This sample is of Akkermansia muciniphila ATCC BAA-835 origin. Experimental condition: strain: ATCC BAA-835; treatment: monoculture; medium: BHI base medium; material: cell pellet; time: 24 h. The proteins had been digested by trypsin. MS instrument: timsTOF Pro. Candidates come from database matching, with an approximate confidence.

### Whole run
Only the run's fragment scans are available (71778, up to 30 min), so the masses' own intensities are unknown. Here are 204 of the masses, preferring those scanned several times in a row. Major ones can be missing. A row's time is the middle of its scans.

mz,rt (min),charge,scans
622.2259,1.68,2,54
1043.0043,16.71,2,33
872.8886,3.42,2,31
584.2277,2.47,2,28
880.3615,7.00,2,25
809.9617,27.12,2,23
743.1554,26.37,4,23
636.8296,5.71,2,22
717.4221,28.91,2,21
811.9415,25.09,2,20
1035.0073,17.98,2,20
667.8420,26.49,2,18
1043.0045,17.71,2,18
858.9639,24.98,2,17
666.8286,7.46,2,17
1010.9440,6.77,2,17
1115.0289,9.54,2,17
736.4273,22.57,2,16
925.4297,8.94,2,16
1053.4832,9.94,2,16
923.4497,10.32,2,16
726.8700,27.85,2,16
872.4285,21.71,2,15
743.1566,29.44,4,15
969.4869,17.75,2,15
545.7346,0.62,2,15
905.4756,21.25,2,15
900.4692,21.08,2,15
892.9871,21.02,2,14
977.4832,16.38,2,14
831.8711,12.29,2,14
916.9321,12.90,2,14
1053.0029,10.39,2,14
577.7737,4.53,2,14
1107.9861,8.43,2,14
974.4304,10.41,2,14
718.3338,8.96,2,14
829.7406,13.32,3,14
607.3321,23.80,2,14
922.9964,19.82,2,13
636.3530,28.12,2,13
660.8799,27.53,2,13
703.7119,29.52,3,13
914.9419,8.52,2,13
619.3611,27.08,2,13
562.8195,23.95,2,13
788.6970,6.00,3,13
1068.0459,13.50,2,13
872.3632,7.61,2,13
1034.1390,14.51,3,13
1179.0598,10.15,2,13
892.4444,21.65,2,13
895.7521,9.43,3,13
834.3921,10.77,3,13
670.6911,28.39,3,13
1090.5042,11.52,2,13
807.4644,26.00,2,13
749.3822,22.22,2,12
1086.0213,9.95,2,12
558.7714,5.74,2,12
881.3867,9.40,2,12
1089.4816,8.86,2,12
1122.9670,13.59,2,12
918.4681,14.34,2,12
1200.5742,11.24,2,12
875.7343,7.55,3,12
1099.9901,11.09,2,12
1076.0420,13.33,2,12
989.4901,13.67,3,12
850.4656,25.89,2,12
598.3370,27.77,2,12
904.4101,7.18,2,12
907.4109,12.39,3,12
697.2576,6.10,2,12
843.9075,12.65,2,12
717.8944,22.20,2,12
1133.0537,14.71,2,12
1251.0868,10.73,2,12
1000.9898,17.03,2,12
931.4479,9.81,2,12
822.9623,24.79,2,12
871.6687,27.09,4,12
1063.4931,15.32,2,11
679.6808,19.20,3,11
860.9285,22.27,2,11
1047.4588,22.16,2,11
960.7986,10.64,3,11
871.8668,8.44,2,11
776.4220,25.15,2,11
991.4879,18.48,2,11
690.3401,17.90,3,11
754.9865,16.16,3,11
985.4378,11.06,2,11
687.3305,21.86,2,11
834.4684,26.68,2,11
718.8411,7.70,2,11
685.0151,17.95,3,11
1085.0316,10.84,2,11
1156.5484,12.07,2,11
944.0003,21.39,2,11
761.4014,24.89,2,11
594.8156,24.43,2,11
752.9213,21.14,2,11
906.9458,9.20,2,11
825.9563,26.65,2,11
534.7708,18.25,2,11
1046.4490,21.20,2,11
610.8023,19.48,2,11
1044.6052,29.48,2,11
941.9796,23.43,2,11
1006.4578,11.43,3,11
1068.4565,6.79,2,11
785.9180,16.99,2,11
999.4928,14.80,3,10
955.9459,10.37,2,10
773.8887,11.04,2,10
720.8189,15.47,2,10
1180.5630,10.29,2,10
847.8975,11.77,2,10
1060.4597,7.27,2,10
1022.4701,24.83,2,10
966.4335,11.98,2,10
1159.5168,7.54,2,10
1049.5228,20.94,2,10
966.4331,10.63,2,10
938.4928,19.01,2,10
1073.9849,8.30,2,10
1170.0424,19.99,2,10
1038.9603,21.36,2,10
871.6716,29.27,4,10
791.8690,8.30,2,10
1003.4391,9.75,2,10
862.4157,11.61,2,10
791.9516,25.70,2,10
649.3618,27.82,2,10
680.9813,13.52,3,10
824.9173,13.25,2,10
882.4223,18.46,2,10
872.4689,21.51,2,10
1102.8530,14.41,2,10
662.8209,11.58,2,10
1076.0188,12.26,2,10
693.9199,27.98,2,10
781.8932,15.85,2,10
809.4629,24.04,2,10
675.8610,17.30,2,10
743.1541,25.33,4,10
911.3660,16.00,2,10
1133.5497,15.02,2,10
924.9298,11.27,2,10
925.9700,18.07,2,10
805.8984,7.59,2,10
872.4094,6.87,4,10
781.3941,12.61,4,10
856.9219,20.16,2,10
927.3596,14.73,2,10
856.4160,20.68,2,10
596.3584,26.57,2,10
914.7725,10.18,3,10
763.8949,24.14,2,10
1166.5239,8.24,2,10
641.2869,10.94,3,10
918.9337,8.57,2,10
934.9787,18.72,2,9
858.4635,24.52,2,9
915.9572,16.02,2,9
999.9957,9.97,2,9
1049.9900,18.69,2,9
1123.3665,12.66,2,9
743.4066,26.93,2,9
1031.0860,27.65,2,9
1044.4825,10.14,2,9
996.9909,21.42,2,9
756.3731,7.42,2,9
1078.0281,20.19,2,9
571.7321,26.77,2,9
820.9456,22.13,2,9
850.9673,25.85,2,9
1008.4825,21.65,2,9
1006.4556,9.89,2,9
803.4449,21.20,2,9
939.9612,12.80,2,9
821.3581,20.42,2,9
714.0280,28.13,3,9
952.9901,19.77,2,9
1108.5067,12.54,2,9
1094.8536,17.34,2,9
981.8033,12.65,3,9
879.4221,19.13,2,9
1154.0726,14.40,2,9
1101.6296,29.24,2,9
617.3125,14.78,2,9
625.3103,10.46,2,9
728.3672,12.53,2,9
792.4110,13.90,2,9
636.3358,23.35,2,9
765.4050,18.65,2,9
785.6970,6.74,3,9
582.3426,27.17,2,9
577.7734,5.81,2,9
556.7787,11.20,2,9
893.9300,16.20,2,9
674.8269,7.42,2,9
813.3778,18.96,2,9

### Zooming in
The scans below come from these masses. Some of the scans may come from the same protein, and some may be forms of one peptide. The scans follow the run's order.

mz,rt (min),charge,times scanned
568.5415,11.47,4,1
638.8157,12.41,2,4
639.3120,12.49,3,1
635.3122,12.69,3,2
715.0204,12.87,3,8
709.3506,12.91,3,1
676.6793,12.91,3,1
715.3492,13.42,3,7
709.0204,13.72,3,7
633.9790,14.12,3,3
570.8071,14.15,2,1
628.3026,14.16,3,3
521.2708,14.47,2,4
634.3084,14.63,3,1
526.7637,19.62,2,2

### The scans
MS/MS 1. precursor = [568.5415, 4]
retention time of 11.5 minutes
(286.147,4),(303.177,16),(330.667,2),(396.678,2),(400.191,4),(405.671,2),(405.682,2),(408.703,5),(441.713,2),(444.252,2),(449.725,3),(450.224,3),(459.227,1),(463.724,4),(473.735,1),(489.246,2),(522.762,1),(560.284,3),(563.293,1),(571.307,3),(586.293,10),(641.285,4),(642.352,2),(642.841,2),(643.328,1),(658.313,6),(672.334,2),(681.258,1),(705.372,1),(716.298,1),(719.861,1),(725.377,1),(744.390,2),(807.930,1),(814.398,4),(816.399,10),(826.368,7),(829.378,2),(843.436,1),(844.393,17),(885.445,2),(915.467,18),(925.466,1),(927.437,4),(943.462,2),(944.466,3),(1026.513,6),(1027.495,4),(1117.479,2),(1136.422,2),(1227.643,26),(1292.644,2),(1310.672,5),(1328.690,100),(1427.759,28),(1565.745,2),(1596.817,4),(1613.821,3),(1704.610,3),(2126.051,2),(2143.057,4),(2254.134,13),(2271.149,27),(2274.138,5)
Top hit: KDKDGNWVTSVRPTTPADQR, 0.90
Source protein: Lipoprotein (Amuc_0700, B2UQ02)
Fragment ions: 303.18 -> y2, 489.25 -> y4, 586.29 -> y5, 885.45 -> y8, 1227.64 -> y11, 1328.69 -> y12, 1427.76 -> y13, 1613.82 -> y14, 2143.06 -> y19, 658.31 -> b6, 844.39 -> b7, 943.46 -> b8, 522.76 -> b9^2+, 843.44 -> b15^2+, 286.15 -> y2-NH3, 400.19 -> y3-H2O, 1310.67 -> y12-H2O, 705.37 -> y13-H2O^2+, 1596.82 -> y14-NH3, 2126.05 -> y19-NH3, 641.29 -> b6-NH3, 463.72 -> b8-NH3^2+, 1026.51 -> b9-H2O, 1027.50 -> b9-NH3, 816.40 -> a7, 915.47 -> a8, 2271.15 -> p

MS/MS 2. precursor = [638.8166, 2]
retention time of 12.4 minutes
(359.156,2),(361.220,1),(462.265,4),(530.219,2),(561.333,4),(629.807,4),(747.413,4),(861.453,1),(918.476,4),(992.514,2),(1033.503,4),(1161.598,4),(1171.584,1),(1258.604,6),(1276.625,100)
Top hit: DKDGNWVTSVR, 0.99
Source protein: Lipoprotein (Amuc_0700, B2UQ02)
Fragment ions: 361.22 -> y3, 462.27 -> y4, 561.33 -> y5, 747.41 -> y6, 861.45 -> y7, 918.48 -> y8, 1033.50 -> y9, 1161.60 -> y10, 359.16 -> b3, 530.22 -> b5, 629.81 -> p-H2O^2+, 1276.63 -> p

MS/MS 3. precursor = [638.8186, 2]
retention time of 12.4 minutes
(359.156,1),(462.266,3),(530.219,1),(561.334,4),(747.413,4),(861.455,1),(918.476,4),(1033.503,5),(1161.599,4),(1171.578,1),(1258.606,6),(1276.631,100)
The same precursor as scan 2 and at about the same time. The peaks in common include scan 2's b5, y4, y5, y6, y7, y8, y9 and y10.
Top hit: DKDGNWVTSVR, 0.99
Source protein: Lipoprotein (Amuc_0700, B2UQ02)
Fragment ions: 462.27 -> y4, 561.33 -> y5, 747.41 -> y6, 861.46 -> y7, 918.48 -> y8, 1033.50 -> y9, 1161.60 -> y10, 359.16 -> b3, 530.22 -> b5, 1276.63 -> p

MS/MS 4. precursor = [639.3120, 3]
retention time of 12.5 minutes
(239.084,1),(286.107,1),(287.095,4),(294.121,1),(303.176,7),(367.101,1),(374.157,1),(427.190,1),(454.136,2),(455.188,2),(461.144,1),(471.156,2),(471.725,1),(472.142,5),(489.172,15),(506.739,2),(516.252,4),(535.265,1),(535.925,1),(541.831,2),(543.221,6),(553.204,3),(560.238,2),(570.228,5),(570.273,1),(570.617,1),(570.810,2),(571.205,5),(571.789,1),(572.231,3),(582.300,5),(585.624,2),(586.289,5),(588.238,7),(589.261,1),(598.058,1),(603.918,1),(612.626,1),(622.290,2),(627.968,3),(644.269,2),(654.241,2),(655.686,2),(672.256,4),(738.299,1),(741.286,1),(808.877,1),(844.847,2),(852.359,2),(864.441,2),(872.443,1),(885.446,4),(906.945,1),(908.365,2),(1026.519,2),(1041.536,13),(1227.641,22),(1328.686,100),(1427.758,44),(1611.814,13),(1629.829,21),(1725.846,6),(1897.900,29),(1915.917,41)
Compared with scan 1, the neutral mass is about 355.22 Da lighter. The peaks in common include scan 1's y2, y5, y8, y11, y12 and y13. Shifted by that mass: scan 1's b7 to 489.17 (b4 here), b8 to 588.24 (b5 here).
Top hit: DGNW(ox)VTSVRPTTPADQR, 0.90
Source protein: Lipoprotein (Amuc_0700, B2UQ02)
Fragment ions: 303.18 -> y2, 586.29 -> y5, 885.45 -> y8, 1041.54 -> y9, 570.81 -> y10^2+, 1227.64 -> y11, 1328.69 -> y12, 1427.76 -> y13, 1629.83 -> y14, 872.44 -> y15^2+, 287.10 -> b3, 489.17 -> b4, 588.24 -> b5, 516.25 -> b9^2+, 1611.81 -> y14-H2O, 1725.85 -> y15-H2O, 471.16 -> b4-H2O, 472.14 -> b4-NH3, 570.23 -> b5-H2O, 571.21 -> b5-NH3, 672.26 -> b6-NH3, 1915.92 -> p

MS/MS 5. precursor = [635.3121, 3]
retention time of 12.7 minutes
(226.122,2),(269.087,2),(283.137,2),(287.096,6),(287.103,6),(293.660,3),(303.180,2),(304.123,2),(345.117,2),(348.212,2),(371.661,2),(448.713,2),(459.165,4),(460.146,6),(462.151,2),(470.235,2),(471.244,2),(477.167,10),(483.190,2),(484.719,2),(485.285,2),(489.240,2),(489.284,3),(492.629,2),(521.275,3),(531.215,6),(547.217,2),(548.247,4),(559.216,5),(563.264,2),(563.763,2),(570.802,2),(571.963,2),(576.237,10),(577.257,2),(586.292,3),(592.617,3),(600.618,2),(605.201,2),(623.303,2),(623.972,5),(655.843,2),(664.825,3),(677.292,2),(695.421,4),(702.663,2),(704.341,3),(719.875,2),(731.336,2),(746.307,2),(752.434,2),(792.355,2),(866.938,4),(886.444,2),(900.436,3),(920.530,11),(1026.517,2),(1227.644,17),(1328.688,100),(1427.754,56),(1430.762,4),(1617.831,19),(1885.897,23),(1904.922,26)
Against scan 4, the neutral mass is about 12.00 Da lighter. Shared peaks include that scan's b3, y2, y5, y10^2+, y11, y12 and y13. Moved by the same mass: scan 4's b4 to 477.17, b5 to 576.24, y14 to 1617.83.
Top hit: DGNW(kyn)VTSVRPTTPADQR, 0.90
Source protein: Lipoprotein (Amuc_0700, B2UQ02)
Fragment ions: 303.18 -> y2, 489.24 -> y4, 586.29 -> y5, 521.28 -> y9^2+, 570.80 -> y10^2+, 1227.64 -> y11, 1328.69 -> y12, 1427.75 -> y13, 1617.83 -> y14, 287.10 -> b3, 477.17 -> b4, 576.24 -> b5, 677.29 -> b6, 655.84 -> y12-H2O^2+, 886.44 -> y16-NH3^2+, 269.09 -> b3-H2O, 459.17 -> b4-H2O, 460.15 -> b4-NH3, 559.22 -> b5-NH3, 746.31 -> b7-H2O, 548.25 -> a5

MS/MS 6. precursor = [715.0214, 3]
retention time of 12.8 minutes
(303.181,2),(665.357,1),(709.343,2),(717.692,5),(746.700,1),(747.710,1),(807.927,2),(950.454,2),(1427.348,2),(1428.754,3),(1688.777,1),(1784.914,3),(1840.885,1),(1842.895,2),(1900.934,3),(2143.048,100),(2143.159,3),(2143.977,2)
Top hit: DKDGNWVTSVRPTTPADQR, 0.60 / something unlisted, 0.40
Source protein: Lipoprotein (Amuc_0700, B2UQ02), if the peptide is right
Fragment ions: 303.18 -> y2, 1784.91 -> y16, 950.45 -> y17^2+, 1840.89 -> b17, 709.34 -> p-NH3^3+, 2143.05 -> p

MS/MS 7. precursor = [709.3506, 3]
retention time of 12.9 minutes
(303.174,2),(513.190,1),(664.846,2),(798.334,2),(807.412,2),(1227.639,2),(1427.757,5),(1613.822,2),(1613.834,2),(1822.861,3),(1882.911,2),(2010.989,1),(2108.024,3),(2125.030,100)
Top hit: DKDGN(-nh3)WVTSVRPTTPADQR, 0.35 / something unlisted, 0.65
Source protein: Lipoprotein (Amuc_0700, B2UQ02), if the peptide is right
Fragment ions: 303.17 -> y2, 1227.64 -> y11, 664.85 -> y12^2+, 1427.76 -> y13, 1613.83 -> y14, 807.41 -> y14^2+, 1882.91 -> y17, 2010.99 -> y18, 513.19 -> b5, 798.33 -> b7

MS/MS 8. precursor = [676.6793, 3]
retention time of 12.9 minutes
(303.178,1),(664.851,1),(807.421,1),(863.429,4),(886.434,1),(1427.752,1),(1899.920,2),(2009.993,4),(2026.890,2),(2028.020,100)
Against scan 1, this peptide measures about 243.12 Da lighter. Recurring here: scan 1's y2 and y13. Shifted by that mass: that scan's y19 to 1899.92 (y17 here).
Top hit: KDGNWVTSVRPTTPADQR, 0.90
Source protein: Lipoprotein (Amuc_0700, B2UQ02)
Fragment ions: 303.18 -> y2, 664.85 -> y12^2+, 1427.75 -> y13, 807.42 -> y14^2+, 1899.92 -> y17, 863.43 -> b16^2+, 2028.02 -> p

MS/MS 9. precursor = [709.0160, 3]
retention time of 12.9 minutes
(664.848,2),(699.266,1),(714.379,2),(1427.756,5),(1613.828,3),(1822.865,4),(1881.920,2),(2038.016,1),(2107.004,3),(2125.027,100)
Top hit: DKD(-h2o)GNWVTSVRPTTPADQR, 0.25 / D(-h2o)KDGNWVTSVRPTTPADQR, 0.15 / something unlisted, 0.60
Positional isomers that this scan does not fully resolve.
Source protein: Lipoprotein (Amuc_0700, B2UQ02), if the peptide is right
Fragment ions, assuming the first: 664.85 -> y12^2+, 1427.76 -> y13, 714.38 -> y13^2+, 1613.83 -> y14, 1881.92 -> y17, 1822.87 -> b17, 2125.03 -> p

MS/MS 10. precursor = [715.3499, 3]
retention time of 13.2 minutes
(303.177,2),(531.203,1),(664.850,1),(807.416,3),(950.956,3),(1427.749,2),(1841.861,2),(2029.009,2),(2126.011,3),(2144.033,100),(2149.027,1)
Compared with scan 8, the neutral mass is about 116.01 Da heavier. Shared peaks include that scan's y2, y12^2+, y13 and y14^2+.
Top hit: DKDGN(deam)WVTSVRPTTPADQR, 0.85 / something unlisted, 0.15
Source protein: Lipoprotein (Amuc_0700, B2UQ02)
Fragment ions: 303.18 -> y2, 664.85 -> y12^2+, 1427.75 -> y13, 807.42 -> y14^2+, 950.96 -> y17^2+, 2029.01 -> y18, 531.20 -> b5, 1841.86 -> b17, 2144.03 -> p

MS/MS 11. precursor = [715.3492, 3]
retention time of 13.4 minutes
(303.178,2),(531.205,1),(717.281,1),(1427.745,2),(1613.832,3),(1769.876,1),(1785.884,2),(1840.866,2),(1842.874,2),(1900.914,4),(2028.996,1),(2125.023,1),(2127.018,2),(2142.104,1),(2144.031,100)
Same precursor as scan 10 and at about the same time. Recurring here: that scan's b5, y2, y13 and y18.
Top hit: DKDGN(deam)WVTSVRPTTPADQR, 0.85 / something unlisted, 0.15
Source protein: Lipoprotein (Amuc_0700, B2UQ02)
Fragment ions: 303.18 -> y2, 1427.75 -> y13, 1613.83 -> y14, 1785.88 -> y16, 1900.91 -> y17, 2029.00 -> y18, 531.21 -> b5, 717.28 -> b6, 2144.03 -> p

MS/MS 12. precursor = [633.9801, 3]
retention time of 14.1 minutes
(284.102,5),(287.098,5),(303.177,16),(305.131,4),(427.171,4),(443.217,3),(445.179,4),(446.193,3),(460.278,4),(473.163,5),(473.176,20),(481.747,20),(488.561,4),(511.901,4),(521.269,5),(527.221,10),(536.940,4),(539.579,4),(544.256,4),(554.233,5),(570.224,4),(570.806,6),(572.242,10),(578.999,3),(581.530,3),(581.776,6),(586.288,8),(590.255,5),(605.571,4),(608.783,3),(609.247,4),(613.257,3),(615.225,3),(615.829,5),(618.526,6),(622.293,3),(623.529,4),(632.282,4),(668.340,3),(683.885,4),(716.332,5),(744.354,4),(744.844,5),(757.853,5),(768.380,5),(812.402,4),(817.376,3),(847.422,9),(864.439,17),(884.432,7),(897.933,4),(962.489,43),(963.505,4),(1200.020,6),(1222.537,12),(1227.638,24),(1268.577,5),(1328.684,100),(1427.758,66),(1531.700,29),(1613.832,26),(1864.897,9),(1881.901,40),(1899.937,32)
Compared with scan 5, this peptide measures about 4.00 Da lighter. Recurring here: scan 5's b3, y2, y5, y9^2+, y10^2+, y11, y12 and y13. Moved by the same mass: scan 5's b4 to 473.18, b5 to 572.24, y14 to 1613.83.
Top hit: DGNWVTSVRPTTPADQR, 0.99
Source protein: Lipoprotein (Amuc_0700, B2UQ02)
Fragment ions: 303.18 -> y2, 586.29 -> y5, 443.22 -> y8^2+, 521.27 -> y9^2+, 570.81 -> y10^2+, 1227.64 -> y11, 1328.68 -> y12, 1427.76 -> y13, 1613.83 -> y14, 864.44 -> y15^2+, 287.10 -> b3, 473.18 -> b4, 572.24 -> b5, 884.43 -> y16-NH3^2+, 554.23 -> b5-H2O, 445.18 -> a4

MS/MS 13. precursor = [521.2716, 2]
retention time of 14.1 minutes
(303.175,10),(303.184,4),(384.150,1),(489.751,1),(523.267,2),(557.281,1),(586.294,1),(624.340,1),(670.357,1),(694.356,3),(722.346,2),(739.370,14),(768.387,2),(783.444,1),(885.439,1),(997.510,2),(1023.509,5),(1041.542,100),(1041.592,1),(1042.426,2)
Against scan 1, the neutral mass is about 1229.61 Da lighter. The peaks in common include scan 1's y2, y5 and y8.
Top hit: RPTTPADQR, 0.99
Source protein: Lipoprotein (Amuc_0700, B2UQ02)
Fragment ions: 303.18 -> y2, 586.29 -> y5, 885.44 -> y8, 624.34 -> b6, 739.37 -> b7, 722.35 -> b7-NH3, 1041.54 -> p

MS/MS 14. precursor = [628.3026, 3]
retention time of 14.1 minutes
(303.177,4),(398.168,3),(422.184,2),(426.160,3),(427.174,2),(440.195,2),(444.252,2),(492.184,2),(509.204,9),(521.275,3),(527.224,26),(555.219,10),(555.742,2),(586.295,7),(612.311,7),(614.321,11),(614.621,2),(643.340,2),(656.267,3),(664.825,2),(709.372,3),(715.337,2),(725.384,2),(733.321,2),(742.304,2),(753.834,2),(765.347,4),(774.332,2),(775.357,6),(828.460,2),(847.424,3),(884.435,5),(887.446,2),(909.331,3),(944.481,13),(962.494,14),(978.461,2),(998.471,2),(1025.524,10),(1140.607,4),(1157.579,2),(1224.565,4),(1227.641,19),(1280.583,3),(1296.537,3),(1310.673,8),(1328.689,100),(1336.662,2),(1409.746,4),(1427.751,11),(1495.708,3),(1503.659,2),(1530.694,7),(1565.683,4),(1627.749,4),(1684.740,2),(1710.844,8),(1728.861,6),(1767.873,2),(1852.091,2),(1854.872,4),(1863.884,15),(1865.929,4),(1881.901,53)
Relative to scan 12, the neutral mass is about 17.03 Da lighter. The peaks in common include that scan's y2, y5, y9^2+, y11, y12 and y13. Shifted by that mass: scan 12's b5 to 555.22.
Top hit: DGN(-nh3)WVTSVRPTTPADQR, 0.70 / something unlisted, 0.30
Source protein: Lipoprotein (Amuc_0700, B2UQ02), if the peptide is right
Fragment ions: 303.18 -> y2, 586.30 -> y5, 521.28 -> y9^2+, 1140.61 -> y10, 1227.64 -> y11, 614.32 -> y11^2+, 1328.69 -> y12, 1427.75 -> y13, 1710.84 -> y15, 1767.87 -> y16, 884.44 -> y16^2+, 555.22 -> b5, 656.27 -> b6, 998.47 -> b9, 1310.67 -> y12-H2O, 1409.75 -> y13-H2O, 847.42 -> y15-NH3^2+, 1280.58 -> b12-NH3, 527.22 -> a5, 440.20 -> internal GN(-nh3)WV, 444.25 -> internal TSVR

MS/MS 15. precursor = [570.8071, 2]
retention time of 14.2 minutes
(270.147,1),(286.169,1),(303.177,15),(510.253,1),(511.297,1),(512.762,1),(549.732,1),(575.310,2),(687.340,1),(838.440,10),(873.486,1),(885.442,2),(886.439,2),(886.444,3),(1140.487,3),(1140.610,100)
Against scan 13, this peptide measures about 99.07 Da heavier. The peaks in common include that scan's y2 and y8. Moved by the same mass: scan 13's b7 to 838.44 (b8 here).
Top hit: VRPTTPADQR, 0.80 / something unlisted, 0.20
Source protein: Lipoprotein (Amuc_0700, B2UQ02), if the peptide is right
Fragment ions: 303.18 -> y2, 687.34 -> y6, 885.44 -> y8, 838.44 -> b8, 512.76 -> y9-NH3^2+, 1140.61 -> p, 886.44 -> y8 isotope

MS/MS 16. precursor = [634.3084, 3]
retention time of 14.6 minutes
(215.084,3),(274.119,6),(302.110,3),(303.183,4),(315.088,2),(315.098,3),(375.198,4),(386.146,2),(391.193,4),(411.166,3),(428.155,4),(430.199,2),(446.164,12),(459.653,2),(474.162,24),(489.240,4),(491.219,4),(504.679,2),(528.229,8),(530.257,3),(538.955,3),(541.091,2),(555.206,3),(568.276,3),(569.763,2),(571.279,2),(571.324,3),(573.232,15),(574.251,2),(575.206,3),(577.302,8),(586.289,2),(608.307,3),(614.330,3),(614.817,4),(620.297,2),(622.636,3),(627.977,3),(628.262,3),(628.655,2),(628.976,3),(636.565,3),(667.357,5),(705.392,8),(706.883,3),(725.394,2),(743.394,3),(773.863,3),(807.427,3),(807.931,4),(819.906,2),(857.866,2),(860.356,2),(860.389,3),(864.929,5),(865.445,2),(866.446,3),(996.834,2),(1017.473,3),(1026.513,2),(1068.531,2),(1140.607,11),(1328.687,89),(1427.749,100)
Relative to scan 12, this peptide measures about 0.98 Da heavier. The peaks in common include that scan's y2, y5, y12 and y13. Moved by the same mass, divided by the ion's charge: scan 12's b4 to 474.16, b5 to 573.23, y15^2+ to 864.93.
Top hit: DGN(deam)WVTSVRPTTPADQR, 0.98
Source protein: Lipoprotein (Amuc_0700, B2UQ02)
Fragment ions: 303.18 -> y2, 489.24 -> y4, 586.29 -> y5, 1140.61 -> y10, 614.33 -> y11^2+, 1328.69 -> y12, 1427.75 -> y13, 807.43 -> y14^2+, 864.93 -> y15^2+, 474.16 -> b4, 573.23 -> b5, 860.39 -> b8, 568.28 -> y5-H2O, 705.39 -> y13-H2O^2+, 446.16 -> a4, 807.93 -> y14^2+ isotope

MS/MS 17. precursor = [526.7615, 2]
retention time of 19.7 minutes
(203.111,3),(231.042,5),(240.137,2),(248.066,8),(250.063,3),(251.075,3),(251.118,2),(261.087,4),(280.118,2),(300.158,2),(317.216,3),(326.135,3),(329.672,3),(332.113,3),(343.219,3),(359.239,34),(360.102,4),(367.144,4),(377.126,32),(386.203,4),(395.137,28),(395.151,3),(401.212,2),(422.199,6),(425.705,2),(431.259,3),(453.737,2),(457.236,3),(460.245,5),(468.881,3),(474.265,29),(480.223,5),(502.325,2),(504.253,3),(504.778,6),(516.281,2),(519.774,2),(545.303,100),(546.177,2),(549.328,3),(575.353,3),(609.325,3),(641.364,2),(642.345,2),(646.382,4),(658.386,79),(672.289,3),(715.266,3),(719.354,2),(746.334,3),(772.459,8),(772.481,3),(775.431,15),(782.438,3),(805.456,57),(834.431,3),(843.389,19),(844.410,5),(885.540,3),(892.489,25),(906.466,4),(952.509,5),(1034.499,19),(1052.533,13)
Top hit: no reliable match

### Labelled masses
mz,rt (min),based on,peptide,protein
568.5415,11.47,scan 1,KDKDGNWVTSVRPTTPADQR,Lipoprotein (B2UQ02)
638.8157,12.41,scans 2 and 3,DKDGNWVTSVR,Lipoprotein (B2UQ02)
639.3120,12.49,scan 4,DGNW(ox)VTSVRPTTPADQR,Lipoprotein (B2UQ02)
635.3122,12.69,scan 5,DGNW(kyn)VTSVRPTTPADQR,Lipoprotein (B2UQ02)
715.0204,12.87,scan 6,DKDGNWVTSVRPTTPADQR (uncertain),"Lipoprotein (B2UQ02), if the peptide is right"
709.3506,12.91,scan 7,DKDGN(-nh3)WVTSVRPTTPADQR (only a guess),"Lipoprotein (B2UQ02), if the peptide is right"
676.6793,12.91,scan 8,KDGNWVTSVRPTTPADQR,Lipoprotein (B2UQ02)
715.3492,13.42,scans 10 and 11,DKDGN(deam)WVTSVRPTTPADQR,Lipoprotein (B2UQ02)
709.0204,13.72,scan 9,DKD(-h2o)GNWVTSVRPTTPADQR (only a guess),"Lipoprotein (B2UQ02), if the peptide is right"
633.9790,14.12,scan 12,DGNWVTSVRPTTPADQR,Lipoprotein (B2UQ02)
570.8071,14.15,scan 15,VRPTTPADQR (uncertain),"Lipoprotein (B2UQ02), if the peptide is right"
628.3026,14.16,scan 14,DGN(-nh3)WVTSVRPTTPADQR (uncertain),"Lipoprotein (B2UQ02), if the peptide is right"
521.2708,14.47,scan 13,RPTTPADQR,Lipoprotein (B2UQ02)
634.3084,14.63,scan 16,DGN(deam)WVTSVRPTTPADQR,Lipoprotein (B2UQ02)
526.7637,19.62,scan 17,unknown,-

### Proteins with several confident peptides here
- Scans 1, 2, 3, 4, 5, 8, 10, 11, 12, 13 and 16: 6 peptides of Lipoprotein (Amuc_0700, B2UQ02). These scans cover residues 108-127 of its 139 residues. Scans 6, 7, 9, 14 and 15 may belong here too.